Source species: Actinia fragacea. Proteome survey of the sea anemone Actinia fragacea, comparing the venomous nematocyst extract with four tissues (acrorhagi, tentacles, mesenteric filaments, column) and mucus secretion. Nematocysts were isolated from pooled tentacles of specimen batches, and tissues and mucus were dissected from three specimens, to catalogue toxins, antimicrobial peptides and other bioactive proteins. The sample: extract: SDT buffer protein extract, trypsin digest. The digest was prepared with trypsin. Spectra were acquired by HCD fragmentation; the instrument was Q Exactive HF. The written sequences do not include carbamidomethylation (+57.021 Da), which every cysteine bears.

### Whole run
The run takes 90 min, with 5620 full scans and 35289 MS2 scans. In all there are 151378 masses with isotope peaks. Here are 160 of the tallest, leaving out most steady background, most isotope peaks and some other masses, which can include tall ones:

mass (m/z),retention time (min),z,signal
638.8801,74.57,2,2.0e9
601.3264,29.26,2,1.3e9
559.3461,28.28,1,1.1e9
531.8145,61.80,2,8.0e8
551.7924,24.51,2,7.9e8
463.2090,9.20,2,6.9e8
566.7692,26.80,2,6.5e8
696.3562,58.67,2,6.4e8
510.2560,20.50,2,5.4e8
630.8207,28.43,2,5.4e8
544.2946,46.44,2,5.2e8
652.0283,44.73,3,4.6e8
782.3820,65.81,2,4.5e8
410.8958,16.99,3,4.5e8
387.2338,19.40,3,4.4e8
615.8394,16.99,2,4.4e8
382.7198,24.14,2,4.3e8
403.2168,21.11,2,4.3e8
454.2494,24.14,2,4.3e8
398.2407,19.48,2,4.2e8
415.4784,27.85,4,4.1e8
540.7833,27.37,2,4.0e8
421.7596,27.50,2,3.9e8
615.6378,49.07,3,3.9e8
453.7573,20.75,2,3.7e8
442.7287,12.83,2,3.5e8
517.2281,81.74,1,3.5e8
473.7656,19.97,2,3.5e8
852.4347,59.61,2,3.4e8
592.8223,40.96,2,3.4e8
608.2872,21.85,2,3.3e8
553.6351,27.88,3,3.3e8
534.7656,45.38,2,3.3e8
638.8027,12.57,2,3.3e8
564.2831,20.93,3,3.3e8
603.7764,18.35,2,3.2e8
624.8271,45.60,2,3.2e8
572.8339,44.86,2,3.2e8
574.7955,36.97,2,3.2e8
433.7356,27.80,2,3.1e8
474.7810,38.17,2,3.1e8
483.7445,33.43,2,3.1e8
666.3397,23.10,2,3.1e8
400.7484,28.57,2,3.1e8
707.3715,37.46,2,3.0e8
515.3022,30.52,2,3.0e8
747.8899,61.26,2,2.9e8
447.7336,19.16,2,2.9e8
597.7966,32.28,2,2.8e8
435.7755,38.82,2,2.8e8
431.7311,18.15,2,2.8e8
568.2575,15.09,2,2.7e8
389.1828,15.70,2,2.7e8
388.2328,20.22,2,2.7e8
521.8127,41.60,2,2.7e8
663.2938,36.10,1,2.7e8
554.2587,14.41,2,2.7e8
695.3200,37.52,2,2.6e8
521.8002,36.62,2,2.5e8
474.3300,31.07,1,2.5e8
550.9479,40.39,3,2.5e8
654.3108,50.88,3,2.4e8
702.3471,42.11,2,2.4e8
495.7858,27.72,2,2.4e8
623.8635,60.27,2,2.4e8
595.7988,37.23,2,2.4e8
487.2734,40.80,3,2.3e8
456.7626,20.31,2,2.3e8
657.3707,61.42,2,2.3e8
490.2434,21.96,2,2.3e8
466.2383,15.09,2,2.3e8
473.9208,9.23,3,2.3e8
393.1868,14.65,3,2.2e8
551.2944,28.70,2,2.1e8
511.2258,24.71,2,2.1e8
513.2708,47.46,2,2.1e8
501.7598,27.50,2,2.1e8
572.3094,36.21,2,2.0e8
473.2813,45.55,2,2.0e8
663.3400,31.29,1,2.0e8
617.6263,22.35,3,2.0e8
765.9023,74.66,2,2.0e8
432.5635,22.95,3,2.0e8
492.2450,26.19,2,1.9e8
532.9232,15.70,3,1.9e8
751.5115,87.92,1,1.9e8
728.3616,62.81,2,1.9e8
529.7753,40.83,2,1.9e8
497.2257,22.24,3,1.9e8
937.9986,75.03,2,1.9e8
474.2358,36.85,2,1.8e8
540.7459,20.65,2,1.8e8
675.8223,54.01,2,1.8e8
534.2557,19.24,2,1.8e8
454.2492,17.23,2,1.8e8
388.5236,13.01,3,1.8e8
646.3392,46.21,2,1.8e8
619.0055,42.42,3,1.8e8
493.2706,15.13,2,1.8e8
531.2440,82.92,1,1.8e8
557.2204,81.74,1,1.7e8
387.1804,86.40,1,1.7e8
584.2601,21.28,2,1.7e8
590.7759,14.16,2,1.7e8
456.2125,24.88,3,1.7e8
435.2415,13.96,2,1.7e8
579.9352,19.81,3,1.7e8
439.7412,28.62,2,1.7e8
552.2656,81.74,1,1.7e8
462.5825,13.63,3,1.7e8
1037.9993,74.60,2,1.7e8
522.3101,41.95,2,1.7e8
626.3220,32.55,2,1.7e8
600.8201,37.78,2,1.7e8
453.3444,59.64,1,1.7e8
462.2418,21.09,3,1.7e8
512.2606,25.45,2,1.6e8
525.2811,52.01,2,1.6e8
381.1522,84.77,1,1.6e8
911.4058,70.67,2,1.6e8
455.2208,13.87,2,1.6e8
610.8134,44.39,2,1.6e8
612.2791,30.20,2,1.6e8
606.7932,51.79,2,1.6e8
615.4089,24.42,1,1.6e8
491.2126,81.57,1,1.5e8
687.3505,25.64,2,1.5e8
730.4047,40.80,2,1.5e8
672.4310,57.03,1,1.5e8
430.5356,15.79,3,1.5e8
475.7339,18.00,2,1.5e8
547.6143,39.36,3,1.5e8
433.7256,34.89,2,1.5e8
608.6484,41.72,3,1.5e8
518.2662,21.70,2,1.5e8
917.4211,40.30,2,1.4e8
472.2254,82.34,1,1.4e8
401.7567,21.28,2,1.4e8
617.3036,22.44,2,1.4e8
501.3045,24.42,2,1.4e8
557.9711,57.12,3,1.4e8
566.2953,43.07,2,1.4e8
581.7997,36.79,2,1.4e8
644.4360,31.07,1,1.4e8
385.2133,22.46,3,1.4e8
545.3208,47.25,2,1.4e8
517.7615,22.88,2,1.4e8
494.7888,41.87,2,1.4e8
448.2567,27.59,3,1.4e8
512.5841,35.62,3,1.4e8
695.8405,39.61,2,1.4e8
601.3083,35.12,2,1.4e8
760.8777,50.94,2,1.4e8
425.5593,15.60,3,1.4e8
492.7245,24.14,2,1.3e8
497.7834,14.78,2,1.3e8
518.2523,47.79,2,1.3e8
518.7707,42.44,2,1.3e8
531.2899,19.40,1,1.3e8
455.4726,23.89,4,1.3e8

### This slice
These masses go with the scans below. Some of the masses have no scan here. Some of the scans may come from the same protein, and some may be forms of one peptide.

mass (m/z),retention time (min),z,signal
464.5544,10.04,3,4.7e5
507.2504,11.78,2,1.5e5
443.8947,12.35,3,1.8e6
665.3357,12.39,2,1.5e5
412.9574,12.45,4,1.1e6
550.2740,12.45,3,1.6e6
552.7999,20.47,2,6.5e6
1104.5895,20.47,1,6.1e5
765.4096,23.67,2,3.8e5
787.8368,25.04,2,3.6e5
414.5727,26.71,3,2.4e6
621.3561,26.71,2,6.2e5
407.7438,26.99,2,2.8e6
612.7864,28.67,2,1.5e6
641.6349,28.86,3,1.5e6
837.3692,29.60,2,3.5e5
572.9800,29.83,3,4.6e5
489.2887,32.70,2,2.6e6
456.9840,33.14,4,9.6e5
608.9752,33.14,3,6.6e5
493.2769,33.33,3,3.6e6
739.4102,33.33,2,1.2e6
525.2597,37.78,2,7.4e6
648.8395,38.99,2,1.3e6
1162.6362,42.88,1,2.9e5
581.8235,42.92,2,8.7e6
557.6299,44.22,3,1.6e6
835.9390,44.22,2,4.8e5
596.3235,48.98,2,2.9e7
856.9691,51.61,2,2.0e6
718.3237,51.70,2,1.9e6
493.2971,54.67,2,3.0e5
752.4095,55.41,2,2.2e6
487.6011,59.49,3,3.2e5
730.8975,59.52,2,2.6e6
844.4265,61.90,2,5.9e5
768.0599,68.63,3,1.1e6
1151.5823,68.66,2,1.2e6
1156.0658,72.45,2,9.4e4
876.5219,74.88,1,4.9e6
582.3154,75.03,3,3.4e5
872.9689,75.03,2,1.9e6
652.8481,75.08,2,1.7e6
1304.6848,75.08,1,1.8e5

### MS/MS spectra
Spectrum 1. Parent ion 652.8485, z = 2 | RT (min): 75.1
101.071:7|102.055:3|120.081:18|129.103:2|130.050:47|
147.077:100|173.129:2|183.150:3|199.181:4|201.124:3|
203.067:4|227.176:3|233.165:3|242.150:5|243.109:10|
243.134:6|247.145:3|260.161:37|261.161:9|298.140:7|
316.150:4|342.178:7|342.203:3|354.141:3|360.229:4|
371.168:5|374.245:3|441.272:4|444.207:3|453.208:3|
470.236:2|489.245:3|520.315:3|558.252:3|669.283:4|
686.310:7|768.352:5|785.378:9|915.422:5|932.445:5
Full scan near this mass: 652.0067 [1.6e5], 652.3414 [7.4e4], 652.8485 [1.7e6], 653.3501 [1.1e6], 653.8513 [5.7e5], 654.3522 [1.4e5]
Peak labels: 147.077 is y1 +Q, 260.161 is y2 +L, 520.315 is y4 +FL, 203.067 is b2 +DS, 316.150 is b3 +L, 444.207 is b4 +Q, 558.252 is b5 +N, 686.310 is b6 +Q, 785.378 is b7 +V, 932.445 is b8 +F, 130.050 is y1-NH3, 242.150 is y2-H2O, 243.134 is y2-NH3, 298.140 is b3-H2O, 669.283 is b6-NH3, 768.352 is b7-NH3, 915.422 is b8-NH3, 173.129 is int(SL-CO), 199.181 is int(LL-CO), 201.124 is int(SL), 227.176 is int(LL), 233.165 is int(FL-CO), 243.109 is int(QN), 247.145 is int(VF), 261.161 is int(FL), 342.178 is int(NQV), 360.229 is int(VFL), 371.168 is int(QNQ), 374.245 is int(FLL), 470.236 is int(QNQV), 489.245 is int(NQVF), 101.071 is immonium Q, 120.081 is immonium F
Putative peptide: DSLQNQVFLLQ [0.99]
From: Major antigen-like (LOC116302483, A0A6P8IMP2, Actinia tenebrosa)

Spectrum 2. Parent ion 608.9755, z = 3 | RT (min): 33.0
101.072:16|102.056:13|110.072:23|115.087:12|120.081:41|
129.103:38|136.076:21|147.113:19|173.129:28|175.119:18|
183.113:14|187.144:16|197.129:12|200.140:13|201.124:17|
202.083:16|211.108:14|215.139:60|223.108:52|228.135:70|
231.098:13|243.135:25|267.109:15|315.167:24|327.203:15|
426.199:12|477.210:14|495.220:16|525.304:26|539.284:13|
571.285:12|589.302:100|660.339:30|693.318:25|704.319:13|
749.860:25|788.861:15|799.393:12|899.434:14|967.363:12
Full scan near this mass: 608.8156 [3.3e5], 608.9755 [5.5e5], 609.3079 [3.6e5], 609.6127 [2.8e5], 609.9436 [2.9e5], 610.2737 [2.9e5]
Peak labels: 175.119 is y1 +R, 899.434 is y7, 571.285 is y9^2 +EL, 693.318 is y11^2 +ED, 749.860 is y12^2 +L, 799.393 is y13^2 +V, 228.135 is b2 +LN, 327.203 is b3 +V, 211.108 is b2-NH3, 200.140 is a2, 102.056 is immonium E, 110.072 is immonium H
Putative peptide: LNVLEDELDNTHKER [0.90]
From: Major antigen-like (LOC116302483, A0A6P8IMP2, Actinia tenebrosa)

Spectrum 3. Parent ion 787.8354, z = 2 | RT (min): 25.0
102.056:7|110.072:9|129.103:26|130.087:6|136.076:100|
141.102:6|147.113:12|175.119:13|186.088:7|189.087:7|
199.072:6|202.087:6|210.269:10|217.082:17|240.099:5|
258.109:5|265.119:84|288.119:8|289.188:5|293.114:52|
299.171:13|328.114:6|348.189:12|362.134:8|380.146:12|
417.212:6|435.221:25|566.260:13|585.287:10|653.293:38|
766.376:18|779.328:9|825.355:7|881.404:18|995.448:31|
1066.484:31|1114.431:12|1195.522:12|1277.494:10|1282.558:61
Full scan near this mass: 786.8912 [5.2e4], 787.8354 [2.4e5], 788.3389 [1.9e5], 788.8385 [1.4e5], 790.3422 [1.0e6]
Peak labels: 147.113 is y1 +K, 348.189 is y3 +SN, 435.221 is y4 +S, 566.260 is y5 +M, 653.293 is y6 +S, 766.376 is y7 +L, 881.404 is y8 +D, 995.448 is y9 +N, 1066.484 is y10 +A, 1195.522 is y11 +E, 1282.558 is y12 +S, 293.114 is b2 +YE, 380.146 is b3 +S, 129.103 is y1-H2O, 130.087 is y1-NH3, 417.212 is y4-H2O, 362.134 is b3-H2O, 265.119 is a2, 779.328 is precursor-NH3^2, 186.088 is int(AN), 189.087 is int(ES-CO), 199.072 is int(ES-H2O), 217.082 is int(ES), 288.119 is int(SEA), 102.056 is immonium E, 136.076 is immonium Y
Putative peptide: YESEANDLSMSSNK [0.99]
From: Major antigen-like (LOC116302483, A0A6P8IMP2, Actinia tenebrosa)

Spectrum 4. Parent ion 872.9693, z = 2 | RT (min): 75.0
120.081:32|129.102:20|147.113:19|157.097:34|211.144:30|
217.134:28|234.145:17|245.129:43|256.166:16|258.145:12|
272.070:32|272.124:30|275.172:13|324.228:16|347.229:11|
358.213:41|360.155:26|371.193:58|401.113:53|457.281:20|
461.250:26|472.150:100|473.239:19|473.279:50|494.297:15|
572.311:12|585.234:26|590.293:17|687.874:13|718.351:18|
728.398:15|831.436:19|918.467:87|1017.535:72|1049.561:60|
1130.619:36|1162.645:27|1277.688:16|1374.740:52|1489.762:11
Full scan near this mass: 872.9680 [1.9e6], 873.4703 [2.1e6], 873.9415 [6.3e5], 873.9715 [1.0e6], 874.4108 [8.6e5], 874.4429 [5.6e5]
Peak labels: 147.113 is y1 +K, 275.172 is y2 +Q, 461.250 is y3 +W, 590.293 is y4 +E, 718.351 is y5 +Q, 831.436 is y6 +L, 918.467 is y7 +S, 1017.535 is y8 +V, 1130.619 is y9 +L, 1277.688 is y10 +F, 1374.740 is y11 +P, 687.874 is y11^2, 1489.762 is y12 +D, 157.097 is b2 +VG, 256.166 is b3 +V, 371.193 is b4 +D, 728.398 is b7 +PFL, 258.145 is y2-NH3, 129.102 is a2, 217.134 is int(PF-CO), 245.129 is int(PF), 272.124 is int(GVD), 358.213 is int(PFL), 360.155 is int(DPF), 457.281 is int(PFLV), 473.239 is int(DPFL), 120.081 is immonium F
Putative peptide: VGVDPFLVSLQEWQK [0.99]
From: Xaa-Pro aminopeptidase 1-like (LOC116292260, A0A6P8HRT1, Actinia tenebrosa)

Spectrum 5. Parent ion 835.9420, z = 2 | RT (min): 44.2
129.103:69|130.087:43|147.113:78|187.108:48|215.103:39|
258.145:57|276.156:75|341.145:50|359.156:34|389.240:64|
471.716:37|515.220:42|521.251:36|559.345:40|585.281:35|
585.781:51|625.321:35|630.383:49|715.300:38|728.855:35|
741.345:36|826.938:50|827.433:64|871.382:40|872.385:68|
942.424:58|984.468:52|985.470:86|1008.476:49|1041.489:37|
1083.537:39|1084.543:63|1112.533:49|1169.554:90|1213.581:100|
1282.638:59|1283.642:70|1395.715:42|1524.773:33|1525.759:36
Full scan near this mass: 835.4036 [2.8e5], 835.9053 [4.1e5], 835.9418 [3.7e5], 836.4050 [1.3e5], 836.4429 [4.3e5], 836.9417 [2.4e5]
Peak labels: 147.113 is y1 +K, 276.156 is y2 +E, 389.240 is y3 +L, 559.345 is y5 +GL, 630.383 is y6 +A, 515.220 is b4, 715.300 is b6 +AE, 942.424 is b8 +VQ, 471.716 is b8^2, 1041.489 is b9 +V, 521.251 is b9^2, 1112.533 is b10 +A, 1169.554 is b11 +G, 585.281 is b11^2, 1282.638 is b12 +L, 1395.715 is b13 +L, 1524.773 is b14 +E, 129.103 is y1-H2O, 130.087 is y1-NH3, 258.145 is y2-H2O, 1084.543 is a10, 826.938 is precursor-H2O^2, 827.433 is precursor-NH3^2, 1283.642 is b12 M+1
Putative peptide: ERNDAEVQVAGLLEK [0.95]
From: Major antigen-like (LOC116302483, A0A6P8IMP2, Actinia tenebrosa)
Probable second peptide in the scan: DVSGVEVLMDQHQGR/2 at m/z 835.40, with 215.103 is b2, 359.156 is b4, 625.321 is y5, 871.382 is y7, 984.468 is y8, 1083.537 is y9

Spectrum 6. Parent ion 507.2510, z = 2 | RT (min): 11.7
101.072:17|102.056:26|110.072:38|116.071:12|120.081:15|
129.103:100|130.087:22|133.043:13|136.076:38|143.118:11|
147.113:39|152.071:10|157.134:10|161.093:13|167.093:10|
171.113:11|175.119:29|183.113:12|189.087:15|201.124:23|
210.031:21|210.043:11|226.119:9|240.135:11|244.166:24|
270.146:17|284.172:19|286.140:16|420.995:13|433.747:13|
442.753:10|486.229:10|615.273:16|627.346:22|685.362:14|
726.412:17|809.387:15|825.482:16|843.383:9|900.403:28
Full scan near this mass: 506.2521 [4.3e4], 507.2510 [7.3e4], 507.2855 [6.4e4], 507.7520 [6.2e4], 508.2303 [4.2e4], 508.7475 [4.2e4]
Peak labels: 147.113 is y1 +K, 284.172 is y2 +H, 486.229 is y4 +SD, 615.273 is y5 +E, 843.383 is y7 +DL, 900.403 is y8 +G, 171.113 is b2 +LG, 286.140 is b3 +D, 129.103 is y1-H2O, 130.087 is y1-NH3, 143.118 is a2, 102.056 is immonium E, 110.072 is immonium H
Putative peptide: LGDLESDHK [0.99]
From: Major antigen-like (LOC116302483, A0A6P8IMP2, Actinia tenebrosa)

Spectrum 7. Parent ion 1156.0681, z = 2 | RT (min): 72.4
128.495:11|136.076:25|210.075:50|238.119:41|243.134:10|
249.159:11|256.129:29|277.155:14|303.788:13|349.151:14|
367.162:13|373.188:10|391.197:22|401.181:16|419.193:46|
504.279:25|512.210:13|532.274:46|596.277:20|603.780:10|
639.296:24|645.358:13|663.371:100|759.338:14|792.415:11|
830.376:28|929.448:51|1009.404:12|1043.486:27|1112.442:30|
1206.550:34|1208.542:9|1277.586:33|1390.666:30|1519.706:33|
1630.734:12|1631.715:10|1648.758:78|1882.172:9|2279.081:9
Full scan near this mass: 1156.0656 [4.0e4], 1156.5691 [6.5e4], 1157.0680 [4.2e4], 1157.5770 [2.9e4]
Peak labels: 663.371 is y6, 792.415 is y7 +E, 596.277 is b6, 759.338 is b7 +Y, 830.376 is b8 +A, 929.448 is b9 +V, 1043.486 is b10 +N, 1206.550 is b11 +Y, 603.780 is b11^2, 1277.586 is b12 +A, 639.296 is b12^2, 1390.666 is b13 +L, 1519.706 is b14 +E, 1648.758 is b15 +E, 645.358 is y6-H2O, 1630.734 is b15-H2O, 1631.715 is b15-NH3, 238.119 is int(PGT-H2O), 243.134 is int(LE), 249.159 is int(YI-CO), 256.129 is int(PGT), 277.155 is int(YI), 349.151 is int(NYA), 419.193 is int(PGTY), 532.274 is int(PGTYI), 136.076 is immonium Y
Putative peptide: HTGSNVYAVNYALEEPGTYIL [0.99]
From: Filamin-A-like (LOC116305872, A0A6P8IWE9, Actinia tenebrosa)

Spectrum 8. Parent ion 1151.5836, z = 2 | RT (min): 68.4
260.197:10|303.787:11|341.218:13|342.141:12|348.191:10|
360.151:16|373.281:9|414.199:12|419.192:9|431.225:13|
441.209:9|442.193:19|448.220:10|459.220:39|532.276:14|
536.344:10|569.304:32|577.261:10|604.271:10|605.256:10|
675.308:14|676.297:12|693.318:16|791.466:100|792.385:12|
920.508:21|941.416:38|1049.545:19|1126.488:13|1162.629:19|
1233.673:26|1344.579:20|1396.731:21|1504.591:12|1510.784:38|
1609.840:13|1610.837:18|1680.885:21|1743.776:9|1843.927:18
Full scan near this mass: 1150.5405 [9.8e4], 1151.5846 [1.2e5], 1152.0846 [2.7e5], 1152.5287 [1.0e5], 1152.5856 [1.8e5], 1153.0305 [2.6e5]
Peak labels: 260.197 is y2 +LK, 373.281 is y3 +I, 536.344 is y4 +Y, 791.466 is y7 +PGT, 920.508 is y8 +E, 1049.545 is y9 +E, 1162.629 is y10 +L, 1233.673 is y11 +A, 1396.731 is y12 +Y, 1510.784 is y13 +N, 1609.840 is y14 +V, 1680.885 is y15 +A, 360.151 is b4, 459.220 is b5 +V, 693.318 is b7 +YA, 792.385 is b8 +V, 342.141 is b4-H2O, 441.209 is b5-H2O, 442.193 is b5-NH3, 604.271 is b6-H2O, 605.256 is b6-NH3, 675.308 is b7-H2O, 676.297 is b7-NH3, 431.225 is a5, 348.191 is int(YAL), 419.192 is int(PGTY), 448.220 is int(NVYA), 532.276 is int(PGTYI), 1610.837 is y14 M+1
Putative peptide: TGSNVYAVNYALEEPGTYILK [0.99]
From: Filamin-A-like (LOC116305872, A0A6P8IWE9, Actinia tenebrosa)

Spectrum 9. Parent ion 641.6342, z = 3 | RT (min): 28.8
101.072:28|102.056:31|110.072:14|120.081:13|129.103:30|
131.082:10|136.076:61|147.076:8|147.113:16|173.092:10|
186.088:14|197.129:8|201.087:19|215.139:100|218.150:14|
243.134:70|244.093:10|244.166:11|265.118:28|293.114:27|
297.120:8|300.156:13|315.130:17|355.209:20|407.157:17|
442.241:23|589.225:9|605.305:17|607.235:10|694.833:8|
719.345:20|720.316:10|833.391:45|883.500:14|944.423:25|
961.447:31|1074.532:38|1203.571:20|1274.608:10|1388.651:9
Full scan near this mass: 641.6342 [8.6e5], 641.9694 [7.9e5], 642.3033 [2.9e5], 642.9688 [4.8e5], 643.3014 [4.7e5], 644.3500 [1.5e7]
Peak labels: 147.113 is y1 +K, 218.150 is y2 +A, 355.209 is y3 +H, 442.241 is y4 +S, 605.305 is y5 +Y, 719.345 is y6 +N, 833.391 is y7 +N, 961.447 is y8 +Q, 1074.532 is y9 +L, 1203.571 is y10 +E, 1274.608 is y11 +A, 1388.651 is y12 +N, 694.833 is y12^2, 243.134 is b2 +LE, 720.316 is b6, 129.103 is y1-H2O, 944.423 is b8-H2O, 215.139 is a2, 173.092 is int(AE-CO), 186.088 is int(NA), 201.087 is int(AE), 244.093 is int(EN), 265.118 is int(EY-CO), 293.114 is int(EY), 297.120 is int(ENA-H2O), 315.130 is int(ENA), 407.157 is int(YEN), 101.072 is immonium Q, 102.056 is immonium E, 110.072 is immonium H, 136.076 is immonium Y
Putative peptide: LEYENAELQNNYSHAK [0.99]
From: Major antigen-like (LOC116302483, A0A6P8IMP2, Actinia tenebrosa)

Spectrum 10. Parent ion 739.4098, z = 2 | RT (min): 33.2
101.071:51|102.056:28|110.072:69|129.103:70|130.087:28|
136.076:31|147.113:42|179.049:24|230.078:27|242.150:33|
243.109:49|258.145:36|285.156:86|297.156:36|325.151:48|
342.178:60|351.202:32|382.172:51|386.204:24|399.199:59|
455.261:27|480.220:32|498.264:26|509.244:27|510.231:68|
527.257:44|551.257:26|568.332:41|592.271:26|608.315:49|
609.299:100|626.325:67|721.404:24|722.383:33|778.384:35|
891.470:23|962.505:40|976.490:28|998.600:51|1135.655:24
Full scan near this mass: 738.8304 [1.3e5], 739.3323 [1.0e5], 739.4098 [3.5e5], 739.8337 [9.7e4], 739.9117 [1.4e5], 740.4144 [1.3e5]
Peak labels: 147.113 is y1 +K, 998.600 is y9, 1135.655 is y10 +H, 568.332 is y10^2, 230.078 is b2 +ND, 480.220 is b4 +LH, 551.257 is b5 +A, 778.384 is b7 +QV, 891.470 is b8 +L, 962.505 is b9 +A, 129.103 is y1-H2O, 130.087 is y1-NH3, 258.145 is y2-NH3, 386.204 is y3-NH3, 325.151 is b3-H2O, 101.071 is immonium Q, 110.072 is immonium H
Putative peptide: NDLHAQVLALQQK [0.99]
From: Major antigen-like (LOC116302483, A0A6P8IMP2, Actinia tenebrosa)

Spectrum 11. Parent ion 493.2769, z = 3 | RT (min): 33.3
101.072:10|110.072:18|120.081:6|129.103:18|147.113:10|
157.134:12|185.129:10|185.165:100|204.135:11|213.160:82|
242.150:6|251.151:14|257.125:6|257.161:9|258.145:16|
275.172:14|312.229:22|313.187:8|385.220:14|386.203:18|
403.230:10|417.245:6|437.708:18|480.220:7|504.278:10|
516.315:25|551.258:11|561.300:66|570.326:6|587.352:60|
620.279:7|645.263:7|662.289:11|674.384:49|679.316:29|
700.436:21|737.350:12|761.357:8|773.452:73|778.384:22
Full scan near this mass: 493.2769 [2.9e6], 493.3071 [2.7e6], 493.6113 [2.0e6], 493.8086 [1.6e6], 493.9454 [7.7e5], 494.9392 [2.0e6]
The same neutral mass as scan 10, at another charge and at about the same time. The peaks in common include that scan's b4, b5, b7 and y1.
Peak labels: 147.113 is y1 +K, 275.172 is y2 +Q, 403.230 is y3 +Q, 516.315 is y4 +L, 587.352 is y5 +A, 700.436 is y6 +L, 480.220 is b4, 551.258 is b5 +A, 679.316 is b6 +Q, 778.384 is b7 +V, 129.103 is y1-H2O, 257.161 is y2-H2O, 258.145 is y2-NH3, 385.220 is y3-H2O, 386.203 is y3-NH3, 570.326 is y5-NH3, 662.289 is b6-NH3, 761.357 is b7-NH3, 313.187 is int(ALQ), 101.072 is immonium Q, 110.072 is immonium H
Putative peptide: NDLHAQVLALQQK [0.99]
From: Major antigen-like (LOC116302483, A0A6P8IMP2, Actinia tenebrosa)

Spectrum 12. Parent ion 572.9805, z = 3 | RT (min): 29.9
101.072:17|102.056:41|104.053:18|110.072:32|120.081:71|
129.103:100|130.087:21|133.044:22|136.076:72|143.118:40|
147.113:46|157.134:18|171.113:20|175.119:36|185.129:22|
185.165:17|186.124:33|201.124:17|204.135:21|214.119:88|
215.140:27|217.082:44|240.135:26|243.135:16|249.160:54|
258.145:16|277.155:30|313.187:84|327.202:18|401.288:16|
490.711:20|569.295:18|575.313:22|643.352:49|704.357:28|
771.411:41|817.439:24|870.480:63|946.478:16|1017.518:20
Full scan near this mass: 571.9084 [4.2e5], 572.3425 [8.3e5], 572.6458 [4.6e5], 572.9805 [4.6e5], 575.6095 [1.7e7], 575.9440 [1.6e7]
Peak labels: 147.113 is y1 +K, 204.135 is y2 +G, 575.313 is y5 +NEK, 704.357 is y6 +E, 817.439 is y7 +L, 946.478 is y8 +E, 1017.518 is y9 +A, 129.103 is y1-H2O, 130.087 is y1-NH3, 186.124 is y2-H2O, 240.135 is b2-NH3, 569.295 is b5-NH3, 101.072 is a1, 102.056 is immonium E
Putative peptide: QKSEILAELENEKGK picked at isotope +1 [0.98]
From: Major antigen-like (LOC116302483, A0A6P8IMP2, Actinia tenebrosa)

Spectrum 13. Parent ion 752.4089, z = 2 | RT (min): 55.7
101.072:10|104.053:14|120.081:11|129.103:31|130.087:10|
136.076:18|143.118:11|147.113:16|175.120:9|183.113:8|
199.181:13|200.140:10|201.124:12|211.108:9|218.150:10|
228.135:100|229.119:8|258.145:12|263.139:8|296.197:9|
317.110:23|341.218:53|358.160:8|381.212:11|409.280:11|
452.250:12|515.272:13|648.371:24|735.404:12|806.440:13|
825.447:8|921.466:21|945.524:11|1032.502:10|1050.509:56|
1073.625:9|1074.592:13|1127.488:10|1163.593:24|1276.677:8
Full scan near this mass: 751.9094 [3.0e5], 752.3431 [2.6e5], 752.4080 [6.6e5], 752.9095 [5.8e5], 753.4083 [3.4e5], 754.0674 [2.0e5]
Peak labels: no ion series assigned
Putative peptide: unknown

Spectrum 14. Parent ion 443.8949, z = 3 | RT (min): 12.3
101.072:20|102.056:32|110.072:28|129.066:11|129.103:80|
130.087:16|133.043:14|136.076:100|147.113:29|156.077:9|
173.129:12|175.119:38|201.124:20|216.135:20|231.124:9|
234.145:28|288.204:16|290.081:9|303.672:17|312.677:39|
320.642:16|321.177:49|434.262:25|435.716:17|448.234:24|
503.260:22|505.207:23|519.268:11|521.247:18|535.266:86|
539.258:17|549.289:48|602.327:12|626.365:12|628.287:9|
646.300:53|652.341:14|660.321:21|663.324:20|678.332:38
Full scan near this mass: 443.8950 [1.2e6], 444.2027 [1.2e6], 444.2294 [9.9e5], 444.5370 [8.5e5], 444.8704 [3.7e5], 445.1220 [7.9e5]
Peak labels: 147.113 is y1 +K, 234.145 is y2 +S, 321.177 is y3 +S, 434.262 is y4 +L, 549.289 is y5 +D, 678.332 is y6 +E, 539.258 is b5, 652.341 is b6 +L, 129.103 is y1-H2O, 130.087 is y1-NH3, 216.135 is y2-H2O, 660.321 is y6-H2O, 521.247 is b5-H2O, 102.056 is immonium E, 110.072 is immonium H
Putative peptide: KHEGSLEDLSSK [0.99]
From: Major antigen-like (LOC116302483, A0A6P8IMP2, Actinia tenebrosa)

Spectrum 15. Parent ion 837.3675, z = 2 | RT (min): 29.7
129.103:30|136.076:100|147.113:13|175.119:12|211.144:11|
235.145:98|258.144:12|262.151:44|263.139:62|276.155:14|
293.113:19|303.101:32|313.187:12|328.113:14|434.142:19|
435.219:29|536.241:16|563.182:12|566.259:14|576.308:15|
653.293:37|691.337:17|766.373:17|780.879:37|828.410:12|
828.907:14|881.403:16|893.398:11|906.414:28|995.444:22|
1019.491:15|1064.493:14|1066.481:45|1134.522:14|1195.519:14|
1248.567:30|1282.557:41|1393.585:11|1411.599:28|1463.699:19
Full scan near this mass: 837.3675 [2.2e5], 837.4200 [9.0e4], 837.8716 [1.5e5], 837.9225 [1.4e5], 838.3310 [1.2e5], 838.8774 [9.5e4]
Against scan 3, this peptide measures about 99.06 Da heavier. Shared peaks include scan 3's y5, y6, y7, y8, y9, y10, y11 and y12.
Peak labels: 147.113 is y1 +K, 435.219 is y4 +SSN, 566.259 is y5 +M, 653.293 is y6 +S, 766.373 is y7 +L, 881.403 is y8 +D, 995.444 is y9 +N, 1066.481 is y10 +A, 1195.519 is y11 +E, 1282.557 is y12 +S, 1411.599 is y13 +E, 263.139 is b2 +VY, 129.103 is y1-H2O, 1393.585 is y13-H2O, 235.145 is a2, 293.113 is int(YE), 136.076 is immonium Y
Putative peptide: VYESEANDLSMSSNK [0.90]
From: Major antigen-like (LOC116302483, A0A6P8IMP2, Actinia tenebrosa)

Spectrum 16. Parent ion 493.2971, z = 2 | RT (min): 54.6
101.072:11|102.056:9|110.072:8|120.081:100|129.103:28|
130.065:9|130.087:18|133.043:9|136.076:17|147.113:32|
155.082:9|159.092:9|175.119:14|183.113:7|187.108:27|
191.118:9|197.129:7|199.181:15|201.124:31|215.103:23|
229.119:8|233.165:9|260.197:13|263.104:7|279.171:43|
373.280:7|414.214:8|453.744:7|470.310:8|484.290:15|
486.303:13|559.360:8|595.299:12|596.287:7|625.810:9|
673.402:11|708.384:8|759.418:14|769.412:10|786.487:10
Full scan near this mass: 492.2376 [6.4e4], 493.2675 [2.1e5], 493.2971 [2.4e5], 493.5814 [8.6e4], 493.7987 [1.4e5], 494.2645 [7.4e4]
Peak labels: 147.113 is y1 +K, 260.197 is y2 +L, 373.280 is y3 +L, 559.360 is y4 +W, 673.402 is y5 +N, 786.487 is y6 +L, 129.103 is y1-H2O, 130.087 is y1-NH3, 595.299 is b5-H2O, 596.287 is b5-NH3, 708.384 is b6-H2O, 101.072 is a1, 484.290 is precursor-H2O^2, 414.214 is int(LNW), 159.092 is immonium W
Putative peptide: QALNWLLK [0.99]
From: Xaa-Pro aminopeptidase 1-like (LOC116292260, A0A6P8HRT1, Actinia tenebrosa)

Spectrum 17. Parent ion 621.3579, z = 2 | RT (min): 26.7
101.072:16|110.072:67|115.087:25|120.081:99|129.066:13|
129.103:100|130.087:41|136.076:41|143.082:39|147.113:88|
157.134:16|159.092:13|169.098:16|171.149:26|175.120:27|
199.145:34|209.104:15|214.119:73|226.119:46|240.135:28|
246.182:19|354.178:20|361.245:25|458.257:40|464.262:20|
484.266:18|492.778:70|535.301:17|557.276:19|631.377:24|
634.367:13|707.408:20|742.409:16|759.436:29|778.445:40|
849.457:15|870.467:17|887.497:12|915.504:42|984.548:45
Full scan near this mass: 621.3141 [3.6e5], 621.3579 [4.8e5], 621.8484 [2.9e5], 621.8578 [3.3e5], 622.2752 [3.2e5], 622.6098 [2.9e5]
Peak labels: 147.113 is y1 +K, 246.182 is y2 +V, 707.408 is y6, 778.445 is y7 +A, 915.504 is y8 +H, 458.257 is y8^2, 143.082 is b2 +AA, 214.119 is b3 +A, 464.262 is b5 +IH, 535.301 is b6 +A, 634.367 is b7 +V, 849.457 is b9 +NT, 129.103 is y1-H2O, 130.087 is y1-NH3, 115.087 is a2, 209.104 is int(HA), 110.072 is immonium H, 120.081 is immonium F
Putative peptide: AAAIHAVNTFVK [0.99]
From: ribose-5-phosphate isomerase (LOC116305541, A0A6P8IW83, Actinia tenebrosa)

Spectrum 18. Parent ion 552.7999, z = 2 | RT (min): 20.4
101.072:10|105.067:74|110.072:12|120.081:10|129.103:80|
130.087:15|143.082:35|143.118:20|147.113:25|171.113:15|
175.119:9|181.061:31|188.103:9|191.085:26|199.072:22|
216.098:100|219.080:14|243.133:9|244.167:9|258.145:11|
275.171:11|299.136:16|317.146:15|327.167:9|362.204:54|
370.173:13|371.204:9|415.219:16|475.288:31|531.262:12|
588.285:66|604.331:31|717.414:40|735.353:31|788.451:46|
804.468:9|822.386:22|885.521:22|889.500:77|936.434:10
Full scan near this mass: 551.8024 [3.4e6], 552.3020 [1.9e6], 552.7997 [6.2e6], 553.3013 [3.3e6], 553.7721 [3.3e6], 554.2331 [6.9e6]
Peak labels: 147.113 is y1 +K, 275.171 is y2 +Q, 362.204 is y3 +S, 475.288 is y4 +I, 604.331 is y5 +E, 717.414 is y6 +L, 788.451 is y7 +A, 889.500 is y8 +T, 216.098 is b2 +SQ, 317.146 is b3 +T, 129.103 is y1-H2O, 130.087 is y1-NH3, 258.145 is y2-NH3, 199.072 is b2-NH3, 299.136 is b3-H2O, 370.173 is b4-H2O, 188.103 is a2, 243.133 is int(LE), 415.219 is int(TALE), 101.072 is immonium Q
Putative peptide: SQTALEISQK [0.99]
From: Major antigen-like (LOC116302483, A0A6P8IMP2, Actinia tenebrosa)

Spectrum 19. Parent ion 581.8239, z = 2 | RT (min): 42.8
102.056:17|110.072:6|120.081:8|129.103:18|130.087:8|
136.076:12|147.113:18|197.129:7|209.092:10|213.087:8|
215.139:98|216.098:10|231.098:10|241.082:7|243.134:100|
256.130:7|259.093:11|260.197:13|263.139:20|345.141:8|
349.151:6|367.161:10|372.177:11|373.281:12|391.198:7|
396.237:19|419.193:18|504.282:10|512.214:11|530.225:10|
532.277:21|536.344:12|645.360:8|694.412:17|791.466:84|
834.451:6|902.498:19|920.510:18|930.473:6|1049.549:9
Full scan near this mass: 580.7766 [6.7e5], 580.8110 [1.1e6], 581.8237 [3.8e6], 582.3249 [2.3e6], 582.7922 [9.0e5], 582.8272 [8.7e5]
Relative to scan 8, the neutral mass is about 1139.52 Da lighter. Recurring here: that scan's y2, y3, y4, y7, y8 and y9.
Peak labels: 147.113 is y1 +K, 260.197 is y2 +L, 373.281 is y3 +I, 536.344 is y4 +Y, 694.412 is y6 +GT, 791.466 is y7 +P, 396.237 is y7^2, 920.510 is y8 +E, 1049.549 is y9 +E, 243.134 is b2 +LE, 372.177 is b3 +E, 129.103 is y1-H2O, 130.087 is y1-NH3, 902.498 is y8-H2O, 215.139 is a2, 231.098 is int(EE-CO), 241.082 is int(EE-H2O), 256.130 is int(PGT), 259.093 is int(EE), 419.193 is int(PGTY), 532.277 is int(PGTYI), 645.360 is int(PGTYIL), 102.056 is immonium E, 136.076 is immonium Y
Putative peptide: LEEPGTYILK [0.99]
From: Filamin-A-like (LOC116305872, A0A6P8IWE9, Actinia tenebrosa)

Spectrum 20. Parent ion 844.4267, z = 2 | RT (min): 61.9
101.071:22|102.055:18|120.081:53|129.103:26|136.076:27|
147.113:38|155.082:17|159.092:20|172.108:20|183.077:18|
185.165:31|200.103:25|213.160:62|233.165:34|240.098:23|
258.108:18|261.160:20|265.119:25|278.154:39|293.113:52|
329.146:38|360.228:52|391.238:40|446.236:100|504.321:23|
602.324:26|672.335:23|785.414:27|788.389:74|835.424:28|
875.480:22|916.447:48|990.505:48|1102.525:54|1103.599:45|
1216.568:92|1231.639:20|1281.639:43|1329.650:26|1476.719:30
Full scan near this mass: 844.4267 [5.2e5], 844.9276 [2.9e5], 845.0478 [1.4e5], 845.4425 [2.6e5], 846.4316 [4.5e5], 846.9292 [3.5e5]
Peak labels: 147.113 is y1 +K, 278.154 is y2 +M, 391.238 is y3 +L, 504.321 is y4 +I, 875.480 is y7 +ANW, 990.505 is y8 +D, 1103.599 is y9 +L, 200.103 is b2 +QA, 329.146 is b3 +E, 129.103 is y1-H2O, 183.077 is b2-NH3, 101.071 is a1, 172.108 is a2, 835.424 is precursor-H2O^2, 102.055 is immonium E, 159.092 is immonium W
Putative peptide: QAEQQLDANWILMK [0.99]
From: Xaa-Pro aminopeptidase 1-like (LOC116292260, A0A6P8HRT1, Actinia tenebrosa)

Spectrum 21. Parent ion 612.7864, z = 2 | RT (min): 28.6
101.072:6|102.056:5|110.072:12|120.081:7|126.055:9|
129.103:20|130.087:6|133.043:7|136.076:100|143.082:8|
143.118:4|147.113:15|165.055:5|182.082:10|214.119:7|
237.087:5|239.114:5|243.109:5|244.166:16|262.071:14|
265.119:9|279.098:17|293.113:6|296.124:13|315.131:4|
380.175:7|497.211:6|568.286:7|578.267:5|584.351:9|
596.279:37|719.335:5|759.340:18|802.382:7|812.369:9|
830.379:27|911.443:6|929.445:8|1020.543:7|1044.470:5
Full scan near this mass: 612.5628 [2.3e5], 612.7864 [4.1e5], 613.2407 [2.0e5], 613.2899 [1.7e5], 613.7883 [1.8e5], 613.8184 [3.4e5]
Relative to scan 7, the neutral mass is about 1086.56 Da lighter. The peaks in common include that scan's b6, b7, b8 and b9.
Peak labels: 182.082 is y1 +Y, 296.124 is y2 +N, 239.114 is b2 +HT, 497.211 is b5 +GSN, 596.279 is b6 +V, 759.340 is b7 +Y, 380.175 is b7^2, 830.379 is b8 +A, 929.445 is b9 +V, 279.098 is y2-NH3, 578.267 is b6-H2O, 812.369 is b8-H2O, 911.443 is b9-H2O, 568.286 is a6, 802.382 is a8, 214.119 is int(NV), 110.072 is immonium H, 136.076 is immonium Y
Putative peptide: HTGSNVYAVNY [0.99]
From: Filamin-A-like (LOC116305872, A0A6P8IWE9, Actinia tenebrosa)

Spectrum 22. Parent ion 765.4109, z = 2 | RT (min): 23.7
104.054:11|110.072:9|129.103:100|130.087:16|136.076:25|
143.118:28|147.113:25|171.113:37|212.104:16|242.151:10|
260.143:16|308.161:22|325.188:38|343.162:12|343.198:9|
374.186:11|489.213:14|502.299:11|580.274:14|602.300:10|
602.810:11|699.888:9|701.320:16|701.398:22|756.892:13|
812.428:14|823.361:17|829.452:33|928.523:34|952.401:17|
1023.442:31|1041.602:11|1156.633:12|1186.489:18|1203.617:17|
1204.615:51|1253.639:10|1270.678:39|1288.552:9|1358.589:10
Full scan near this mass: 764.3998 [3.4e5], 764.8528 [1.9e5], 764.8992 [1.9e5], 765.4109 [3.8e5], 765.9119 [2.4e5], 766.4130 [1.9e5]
Peak labels: 147.113 is y1 +K, 502.299 is y4 +NQL, 701.398 is y6 +AQ, 829.452 is y7 +Q, 928.523 is y8 +V, 1041.602 is y9 +L, 1156.633 is y10 +D, 1270.678 is y11 +N, 699.888 is y12^2 +K, 260.143 is b2 +MK, 374.186 is b3 +N, 489.213 is b4 +D, 602.300 is b5 +L, 129.103 is y1-H2O, 130.087 is y1-NH3, 812.428 is y7-NH3, 1253.639 is y11-NH3, 756.892 is precursor-NH3^2, 343.162 is int(NDL), 104.054 is immonium M
Putative peptide: MKNDLVQAQNQLK [0.99]
From: Major antigen-like (LOC116302483, A0A6P8IMP2, Actinia tenebrosa)

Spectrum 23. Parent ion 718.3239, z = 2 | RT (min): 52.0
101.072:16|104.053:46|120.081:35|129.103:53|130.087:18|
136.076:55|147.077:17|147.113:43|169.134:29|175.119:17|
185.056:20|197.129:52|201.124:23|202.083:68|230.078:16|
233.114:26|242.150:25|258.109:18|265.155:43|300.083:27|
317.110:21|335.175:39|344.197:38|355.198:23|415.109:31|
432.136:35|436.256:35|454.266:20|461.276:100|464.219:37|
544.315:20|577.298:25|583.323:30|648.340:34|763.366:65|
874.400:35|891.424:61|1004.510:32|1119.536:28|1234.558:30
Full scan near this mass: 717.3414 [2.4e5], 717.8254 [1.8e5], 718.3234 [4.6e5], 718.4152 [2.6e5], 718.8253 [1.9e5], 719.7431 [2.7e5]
Peak labels: 147.113 is y1 +K, 335.175 is y3 +GM, 464.219 is y4 +E, 577.298 is y5 +L, 648.340 is y6 +A, 763.366 is y7 +D, 891.424 is y8 +Q, 1004.510 is y9 +L, 1119.536 is y10 +D, 1234.558 is y11 +D, 202.083 is b2 +SN, 317.110 is b3 +D, 432.136 is b4 +D, 129.103 is y1-H2O, 130.087 is y1-NH3, 874.400 is y8-NH3, 185.056 is b2-NH3, 300.083 is b3-NH3, 415.109 is b4-NH3, 230.078 is int(ND), 242.150 is int(LQ), 101.072 is immonium Q, 104.053 is immonium M
Putative peptide: SNDDLQDALEGMK [0.99]
From: Major antigen-like (LOC116302483, A0A6P8IMP2, Actinia tenebrosa)

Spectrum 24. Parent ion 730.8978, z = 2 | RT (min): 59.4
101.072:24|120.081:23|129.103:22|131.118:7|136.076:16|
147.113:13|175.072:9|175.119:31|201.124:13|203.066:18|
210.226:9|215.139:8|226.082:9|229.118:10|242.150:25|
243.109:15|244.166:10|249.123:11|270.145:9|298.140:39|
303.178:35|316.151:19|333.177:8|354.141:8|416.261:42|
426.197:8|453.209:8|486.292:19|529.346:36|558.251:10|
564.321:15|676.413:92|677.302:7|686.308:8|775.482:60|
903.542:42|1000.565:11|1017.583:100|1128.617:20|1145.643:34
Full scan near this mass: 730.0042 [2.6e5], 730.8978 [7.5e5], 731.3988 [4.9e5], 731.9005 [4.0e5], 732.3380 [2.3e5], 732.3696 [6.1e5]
Against scan 1, this peptide measures about 156.10 Da heavier. Recurring here: that scan's b2, b3, b5 and b6. Moved by the same mass: that scan's y1 to 303.178 (y2 here), y2 to 416.261 (y3 here), y4 to 676.413 (y5 here).
Peak labels: 175.119 is y1 +R, 303.178 is y2 +Q, 416.261 is y3 +L, 529.346 is y4 +L, 676.413 is y5 +F, 775.482 is y6 +V, 903.542 is y7 +Q, 1017.583 is y8 +N, 1145.643 is y9 +Q, 203.066 is b2 +DS, 316.151 is b3 +L, 558.251 is b5 +QN, 686.308 is b6 +Q, 1000.565 is y8-NH3, 1128.617 is y9-NH3, 298.140 is b3-H2O, 426.197 is b4-H2O, 175.072 is a2, 201.124 is int(SL), 242.150 is int(LQ), 243.109 is int(QN), 101.072 is immonium Q, 120.081 is immonium F
Putative peptide: DSLQNQVFLLQR [0.99]
From: Major antigen-like (LOC116302483, A0A6P8IMP2, Actinia tenebrosa)

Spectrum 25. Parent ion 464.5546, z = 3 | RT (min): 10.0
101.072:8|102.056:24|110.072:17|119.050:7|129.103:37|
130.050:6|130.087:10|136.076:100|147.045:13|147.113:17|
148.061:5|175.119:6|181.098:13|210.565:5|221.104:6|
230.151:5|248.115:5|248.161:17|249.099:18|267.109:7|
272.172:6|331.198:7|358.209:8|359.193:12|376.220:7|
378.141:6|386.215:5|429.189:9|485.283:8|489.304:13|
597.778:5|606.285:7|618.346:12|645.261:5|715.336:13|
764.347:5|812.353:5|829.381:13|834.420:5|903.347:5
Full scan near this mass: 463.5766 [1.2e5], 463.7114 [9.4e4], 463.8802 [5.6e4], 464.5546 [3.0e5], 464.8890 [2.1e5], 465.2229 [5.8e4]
Peak labels: 147.113 is y1 +K, 248.161 is y2 +T, 376.220 is y3 +Q, 489.304 is y4 +L, 618.346 is y5 +E, 834.420 is y7 +SE, 429.189 is b3 +YQH, 645.261 is b5 +ES, 903.347 is b7 +EE, 129.103 is y1-H2O, 130.087 is y1-NH3, 230.151 is y2-H2O, 358.209 is y3-H2O, 359.193 is y3-NH3, 606.285 is y10-NH3^2, 249.099 is int(HE-H2O), 267.109 is int(HE), 101.072 is immonium Q, 102.056 is immonium E, 110.072 is immonium H, 136.076 is immonium Y
Putative peptide: YQHESEELQTK [0.99]
From: Major antigen-like (LOC116302483, A0A6P8IMP2, Actinia tenebrosa)

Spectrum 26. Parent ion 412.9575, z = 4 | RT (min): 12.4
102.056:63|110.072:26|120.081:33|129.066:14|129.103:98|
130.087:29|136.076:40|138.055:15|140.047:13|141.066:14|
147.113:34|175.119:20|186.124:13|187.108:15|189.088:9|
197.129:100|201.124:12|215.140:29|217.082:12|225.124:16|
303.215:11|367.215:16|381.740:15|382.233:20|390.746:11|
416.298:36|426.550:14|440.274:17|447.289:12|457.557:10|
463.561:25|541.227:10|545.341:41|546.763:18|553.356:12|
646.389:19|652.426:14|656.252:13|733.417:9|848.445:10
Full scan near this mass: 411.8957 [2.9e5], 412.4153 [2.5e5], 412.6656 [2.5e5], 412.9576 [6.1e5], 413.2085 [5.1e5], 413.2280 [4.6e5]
Peak labels: 147.113 is y1 +K, 303.215 is y2 +R, 416.298 is y3 +I, 545.341 is y4 +E, 646.389 is y5 +T, 733.417 is y6 +S, 367.215 is y6^2, 848.445 is y7 +D, 546.763 is y9^2 +DE, 426.550 is y11^3 +GK, 129.103 is y1-H2O, 130.087 is y1-NH3, 225.124 is b2-H2O, 102.056 is a1, 215.140 is a2
Putative peptide: ELEGKDEDSTEIRK [0.99]
From: Major antigen-like (LOC116302483, A0A6P8IMP2, Actinia tenebrosa)

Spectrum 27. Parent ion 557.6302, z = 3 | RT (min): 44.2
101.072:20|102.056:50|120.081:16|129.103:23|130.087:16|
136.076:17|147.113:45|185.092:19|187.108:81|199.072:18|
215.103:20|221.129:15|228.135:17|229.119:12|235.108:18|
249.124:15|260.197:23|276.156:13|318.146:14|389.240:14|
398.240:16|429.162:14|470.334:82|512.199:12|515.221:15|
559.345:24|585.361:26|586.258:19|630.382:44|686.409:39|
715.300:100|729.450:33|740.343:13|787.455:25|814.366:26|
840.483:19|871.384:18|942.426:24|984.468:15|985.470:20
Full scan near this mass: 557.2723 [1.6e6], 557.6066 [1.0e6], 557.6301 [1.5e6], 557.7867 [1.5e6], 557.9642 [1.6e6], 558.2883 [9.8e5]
Same neutral mass as scan 5, at another charge and at about the same time. The peaks in common include that scan's b4, b6, b8, y1, y2, y3, y5 and y6.
Peak labels: 147.113 is y1 +K, 276.156 is y2 +E, 389.240 is y3 +L, 559.345 is y5 +GL, 630.382 is y6 +A, 729.450 is y7 +V, 515.221 is b4, 586.258 is b5 +A, 715.300 is b6 +E, 814.366 is b7 +V, 942.426 is b8 +Q, 129.103 is y1-H2O, 130.087 is y1-NH3, 840.483 is y8-NH3, 102.056 is a1, 228.135 is int(VQ), 229.119 is int(EV), 398.240 is int(VQVA), 101.072 is immonium Q
Putative peptide: ERNDAEVQVAGLLEK [0.99]
From: Major antigen-like (LOC116302483, A0A6P8IMP2, Actinia tenebrosa)

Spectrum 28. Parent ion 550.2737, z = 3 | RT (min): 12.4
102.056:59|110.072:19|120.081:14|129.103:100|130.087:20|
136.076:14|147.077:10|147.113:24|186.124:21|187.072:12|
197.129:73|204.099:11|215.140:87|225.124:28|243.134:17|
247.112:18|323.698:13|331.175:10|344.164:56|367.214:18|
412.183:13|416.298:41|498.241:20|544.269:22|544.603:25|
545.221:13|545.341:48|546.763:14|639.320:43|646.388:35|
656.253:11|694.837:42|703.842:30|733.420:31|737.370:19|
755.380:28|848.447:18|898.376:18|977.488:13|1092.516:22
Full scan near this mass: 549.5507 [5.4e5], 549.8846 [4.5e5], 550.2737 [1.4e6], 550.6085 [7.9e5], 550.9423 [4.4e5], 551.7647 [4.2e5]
The same neutral mass as scan 26, in a different charge state and at about the same time. The peaks in common include that scan's y1, y3, y4, y5, y6, y6^2, y7 and y9^2.
Peak labels: 147.113 is y1 +K, 416.298 is y3 +IR, 545.341 is y4 +E, 646.388 is y5 +T, 323.698 is y5^2, 733.420 is y6 +S, 367.214 is y6^2, 848.447 is y7 +D, 977.488 is y8 +E, 1092.516 is y9 +D, 546.763 is y9^2, 639.320 is y11^2 +GK, 703.842 is y12^2 +E, 243.134 is b2 +EL, 129.103 is y1-H2O, 130.087 is y1-NH3, 694.837 is y12-H2O^2, 225.124 is b2-H2O, 898.376 is b8-H2O, 102.056 is a1, 215.140 is a2, 544.269 is precursor-H2O^3, 186.124 is int(GK), 187.072 is int(EG), 544.603 is precursor-H2O^3 M+1
Putative peptide: ELEGKDEDSTEIRK [0.99]
From: Major antigen-like (LOC116302483, A0A6P8IMP2, Actinia tenebrosa)

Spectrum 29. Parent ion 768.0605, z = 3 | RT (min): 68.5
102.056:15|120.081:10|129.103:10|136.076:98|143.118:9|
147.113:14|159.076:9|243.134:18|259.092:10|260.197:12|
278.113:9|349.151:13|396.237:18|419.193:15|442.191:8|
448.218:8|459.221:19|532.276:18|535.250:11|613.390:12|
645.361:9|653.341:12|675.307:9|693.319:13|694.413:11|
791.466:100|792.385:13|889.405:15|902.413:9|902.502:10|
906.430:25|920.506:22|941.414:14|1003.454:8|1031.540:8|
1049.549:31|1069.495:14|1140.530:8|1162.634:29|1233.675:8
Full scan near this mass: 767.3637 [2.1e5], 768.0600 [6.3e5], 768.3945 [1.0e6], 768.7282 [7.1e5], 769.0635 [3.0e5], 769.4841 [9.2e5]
Same neutral mass as scan 8, at another charge and at about the same time. Recurring here: scan 8's b7, b8, y2, y7, y8, y9, y10 and y11.
Peak labels: 147.113 is y1 +K, 260.197 is y2 +L, 694.413 is y6, 791.466 is y7 +P, 396.237 is y7^2, 920.506 is y8 +E, 1049.549 is y9 +E, 1162.634 is y10 +L, 1233.675 is y11 +A, 159.076 is b2 +TG, 459.221 is b5 +SNV, 693.319 is b7 +YA, 792.385 is b8 +V, 906.430 is b9 +N, 1069.495 is b10 +Y, 1140.530 is b11 +A, 129.103 is y1-H2O, 902.502 is y8-H2O, 1031.540 is y9-H2O, 442.191 is b5-NH3, 675.307 is b7-H2O, 889.405 is b9-NH3, 243.134 is int(LE), 259.092 is int(EE), 278.113 is int(NY), 349.151 is int(NYA), 419.193 is int(PGTY), 448.218 is int(NVYA), 532.276 is int(PGTYI), 645.361 is int(PGTYIL), 102.056 is immonium E, 136.076 is immonium Y
Putative peptide: TGSNVYAVNYALEEPGTYILK [0.99]
From: Filamin-A-like (LOC116305872, A0A6P8IWE9, Actinia tenebrosa)

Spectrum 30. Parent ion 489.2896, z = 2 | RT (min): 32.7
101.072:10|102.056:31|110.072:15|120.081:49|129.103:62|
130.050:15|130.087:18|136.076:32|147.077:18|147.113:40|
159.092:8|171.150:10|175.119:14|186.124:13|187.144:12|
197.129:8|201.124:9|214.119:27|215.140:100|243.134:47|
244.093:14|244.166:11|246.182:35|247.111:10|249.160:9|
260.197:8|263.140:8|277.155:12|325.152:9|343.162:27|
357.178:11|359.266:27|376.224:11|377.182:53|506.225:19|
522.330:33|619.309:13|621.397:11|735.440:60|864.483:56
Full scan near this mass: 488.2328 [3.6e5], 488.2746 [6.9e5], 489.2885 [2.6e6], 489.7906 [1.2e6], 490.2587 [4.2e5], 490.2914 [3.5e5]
Peak labels: 147.113 is y1 +K, 246.182 is y2 +V, 359.266 is y3 +I, 522.330 is y4 +Y, 621.397 is y5 +V, 735.440 is y6 +N, 864.483 is y7 +E, 243.134 is b2 +IE, 357.178 is b3 +N, 619.309 is b5 +VY, 129.103 is y1-H2O, 130.087 is y1-NH3, 215.140 is a2, 186.124 is int(NV-CO), 214.119 is int(NV), 244.093 is int(EN), 249.160 is int(YI-CO), 263.140 is int(VY), 277.155 is int(YI), 325.152 is int(ENV-H2O), 343.162 is int(ENV), 376.224 is int(VYI), 377.182 is int(NVY), 506.225 is int(ENVY), 102.056 is immonium E, 136.076 is immonium Y
Putative peptide: IENVYIVK [0.99]
From: Xaa-Pro aminopeptidase 1-like (LOC116292260, A0A6P8HRT1, Actinia tenebrosa)

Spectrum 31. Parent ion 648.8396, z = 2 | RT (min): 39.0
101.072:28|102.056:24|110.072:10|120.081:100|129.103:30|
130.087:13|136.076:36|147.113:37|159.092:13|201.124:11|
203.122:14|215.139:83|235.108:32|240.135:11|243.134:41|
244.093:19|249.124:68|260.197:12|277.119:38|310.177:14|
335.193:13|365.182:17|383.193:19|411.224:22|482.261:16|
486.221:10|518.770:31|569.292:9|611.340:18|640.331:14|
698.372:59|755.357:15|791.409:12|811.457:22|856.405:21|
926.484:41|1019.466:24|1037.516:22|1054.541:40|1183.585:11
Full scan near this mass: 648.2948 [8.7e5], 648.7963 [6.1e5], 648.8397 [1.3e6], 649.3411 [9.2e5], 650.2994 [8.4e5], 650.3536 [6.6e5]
Peak labels: 147.113 is y1 +K, 310.177 is y2 +Y, 411.224 is y3 +T, 611.340 is y5 +SL, 698.372 is y6 +S, 811.457 is y7 +I, 926.484 is y8 +D, 1054.541 is y9 +Q, 1183.585 is y10 +E, 243.134 is b2 +LE, 486.221 is b4 +QD, 129.103 is y1-H2O, 130.087 is y1-NH3, 1037.516 is y9-NH3, 518.770 is y9-H2O^2, 755.357 is b7-H2O, 215.139 is a2, 640.331 is precursor-NH3^2, 201.124 is int(IS), 244.093 is int(QD), 101.072 is immonium Q, 102.056 is immonium E, 136.076 is immonium Y
Putative peptide: LEQDISSLTYK [0.99]
From: Major antigen-like (LOC116302483, A0A6P8IMP2, Actinia tenebrosa)

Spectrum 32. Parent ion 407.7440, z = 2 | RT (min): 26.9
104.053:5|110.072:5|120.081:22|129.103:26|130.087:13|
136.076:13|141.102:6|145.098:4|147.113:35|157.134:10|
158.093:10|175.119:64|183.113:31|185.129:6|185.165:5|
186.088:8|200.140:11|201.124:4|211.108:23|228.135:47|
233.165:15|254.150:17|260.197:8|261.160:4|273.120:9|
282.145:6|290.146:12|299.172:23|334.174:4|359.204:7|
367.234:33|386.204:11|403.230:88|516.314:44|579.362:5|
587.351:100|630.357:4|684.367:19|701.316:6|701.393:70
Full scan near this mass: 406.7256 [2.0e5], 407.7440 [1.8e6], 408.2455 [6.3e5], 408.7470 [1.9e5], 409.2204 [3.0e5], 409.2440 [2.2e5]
Peak labels: 175.119 is y1 +R, 290.146 is y2 +D, 403.230 is y3 +L, 516.314 is y4 +I, 587.351 is y5 +A, 701.393 is y6 +N, 228.135 is b2 +LN, 299.172 is b3 +A, 158.093 is y1-NH3, 273.120 is y2-NH3, 386.204 is y3-NH3, 684.367 is y6-NH3, 211.108 is b2-NH3, 282.145 is b3-NH3, 200.140 is a2, 157.134 is int(AI-CO), 185.129 is int(AI), 186.088 is int(NA)
Putative peptide: LNAILDR [0.99]
From: Major antigen-like (LOC116302483, A0A6P8IMP2, Actinia tenebrosa)

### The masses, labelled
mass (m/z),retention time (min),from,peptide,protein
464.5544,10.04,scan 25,YQHESEELQTK,Major antigen-like (A0A6P8IMP2)
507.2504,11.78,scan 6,LGDLESDHK,Major antigen-like (A0A6P8IMP2)
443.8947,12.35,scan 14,KHEGSLEDLSSK,Major antigen-like (A0A6P8IMP2)
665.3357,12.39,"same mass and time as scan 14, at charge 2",KHEGSLEDLSSK,Major antigen-like (A0A6P8IMP2)
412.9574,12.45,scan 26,ELEGKDEDSTEIRK,Major antigen-like (A0A6P8IMP2)
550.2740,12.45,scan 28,ELEGKDEDSTEIRK,Major antigen-like (A0A6P8IMP2)
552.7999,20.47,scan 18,SQTALEISQK,Major antigen-like (A0A6P8IMP2)
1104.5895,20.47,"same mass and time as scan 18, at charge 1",SQTALEISQK,Major antigen-like (A0A6P8IMP2)
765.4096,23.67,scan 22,MKNDLVQAQNQLK,Major antigen-like (A0A6P8IMP2)
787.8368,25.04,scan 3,YESEANDLSMSSNK,Major antigen-like (A0A6P8IMP2)
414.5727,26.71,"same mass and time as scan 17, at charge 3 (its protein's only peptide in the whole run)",AAAIHAVNTFVK,ribose-5-phosphate isomerase (A0A6P8IW83) (rests on one peptide)
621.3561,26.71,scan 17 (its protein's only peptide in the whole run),AAAIHAVNTFVK,ribose-5-phosphate isomerase (A0A6P8IW83) (rests on one peptide)
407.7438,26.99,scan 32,LNAILDR,Major antigen-like (A0A6P8IMP2)
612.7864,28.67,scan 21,HTGSNVYAVNY,Filamin-A-like (A0A6P8IWE9)
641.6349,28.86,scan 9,LEYENAELQNNYSHAK,Major antigen-like (A0A6P8IMP2)
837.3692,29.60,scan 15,VYESEANDLSMSSNK,Major antigen-like (A0A6P8IMP2)
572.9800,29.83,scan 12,QKSEILAELENEKGK picked at isotope +1,Major antigen-like (A0A6P8IMP2)
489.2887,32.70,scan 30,IENVYIVK,Xaa-Pro aminopeptidase 1-like (A0A6P8HRT1)
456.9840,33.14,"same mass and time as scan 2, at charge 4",LNVLEDELDNTHKER,Major antigen-like (A0A6P8IMP2)
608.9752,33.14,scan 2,LNVLEDELDNTHKER,Major antigen-like (A0A6P8IMP2)
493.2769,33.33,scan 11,NDLHAQVLALQQK,Major antigen-like (A0A6P8IMP2)
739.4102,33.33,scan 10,NDLHAQVLALQQK,Major antigen-like (A0A6P8IMP2)
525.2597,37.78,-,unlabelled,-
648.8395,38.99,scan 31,LEQDISSLTYK,Major antigen-like (A0A6P8IMP2)
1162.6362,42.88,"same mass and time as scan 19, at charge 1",LEEPGTYILK,Filamin-A-like (A0A6P8IWE9)
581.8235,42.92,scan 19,LEEPGTYILK,Filamin-A-like (A0A6P8IWE9)
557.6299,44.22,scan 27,ERNDAEVQVAGLLEK,Major antigen-like (A0A6P8IMP2)
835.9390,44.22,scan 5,ERNDAEVQVAGLLEK,Major antigen-like (A0A6P8IMP2)
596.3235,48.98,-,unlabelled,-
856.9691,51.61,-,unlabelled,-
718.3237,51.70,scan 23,SNDDLQDALEGMK,Major antigen-like (A0A6P8IMP2)
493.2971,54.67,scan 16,QALNWLLK,Xaa-Pro aminopeptidase 1-like (A0A6P8HRT1)
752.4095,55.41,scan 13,unlabelled,-
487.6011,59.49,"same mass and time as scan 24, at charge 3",DSLQNQVFLLQR,Major antigen-like (A0A6P8IMP2)
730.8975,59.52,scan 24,DSLQNQVFLLQR,Major antigen-like (A0A6P8IMP2)
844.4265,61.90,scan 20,QAEQQLDANWILMK,Xaa-Pro aminopeptidase 1-like (A0A6P8HRT1)
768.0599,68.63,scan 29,TGSNVYAVNYALEEPGTYILK,Filamin-A-like (A0A6P8IWE9)
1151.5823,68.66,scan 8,TGSNVYAVNYALEEPGTYILK,Filamin-A-like (A0A6P8IWE9)
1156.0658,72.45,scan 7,HTGSNVYAVNYALEEPGTYIL,Filamin-A-like (A0A6P8IWE9)
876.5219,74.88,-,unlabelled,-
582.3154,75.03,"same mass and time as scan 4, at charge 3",VGVDPFLVSLQEWQK,Xaa-Pro aminopeptidase 1-like (A0A6P8HRT1)
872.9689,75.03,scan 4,VGVDPFLVSLQEWQK,Xaa-Pro aminopeptidase 1-like (A0A6P8HRT1)
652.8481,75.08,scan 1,DSLQNQVFLLQ,Major antigen-like (A0A6P8IMP2)
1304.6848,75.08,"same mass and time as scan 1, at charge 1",DSLQNQVFLLQ,Major antigen-like (A0A6P8IMP2)

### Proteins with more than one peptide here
- Scans 1, 2, 3, 5, 6, 9, 10, 11, 12, 14, 15, 18, 22, 23, 24, 25, 26, 27, 28, 31 and 32: 18 peptides of Major antigen-like (LOC116302483, A0A6P8IMP2, Actinia tenebrosa). These scans cover residues 336-345, 360-372, 376-387, 500-515, 531-545, 630-638, 673-700, 702-716, 801-807, 811-825, 900-913, 1008-1019, 1079-1089, 1107-1117 and 1121-1133 of its 3012 residues.
- Scans 4, 16, 20 and 30: 4 peptides of Xaa-Pro aminopeptidase 1-like (LOC116292260, A0A6P8HRT1, Actinia tenebrosa). These scans cover residues 81-94, 117-131, 536-543 and 607-614 of its 620 residues.
- Scans 7, 8, 19, 21 and 29: 4 peptides of Filamin-A-like (LOC116305872, A0A6P8IWE9, Actinia tenebrosa). These scans cover residues 2885-2906 of its 2923 residues.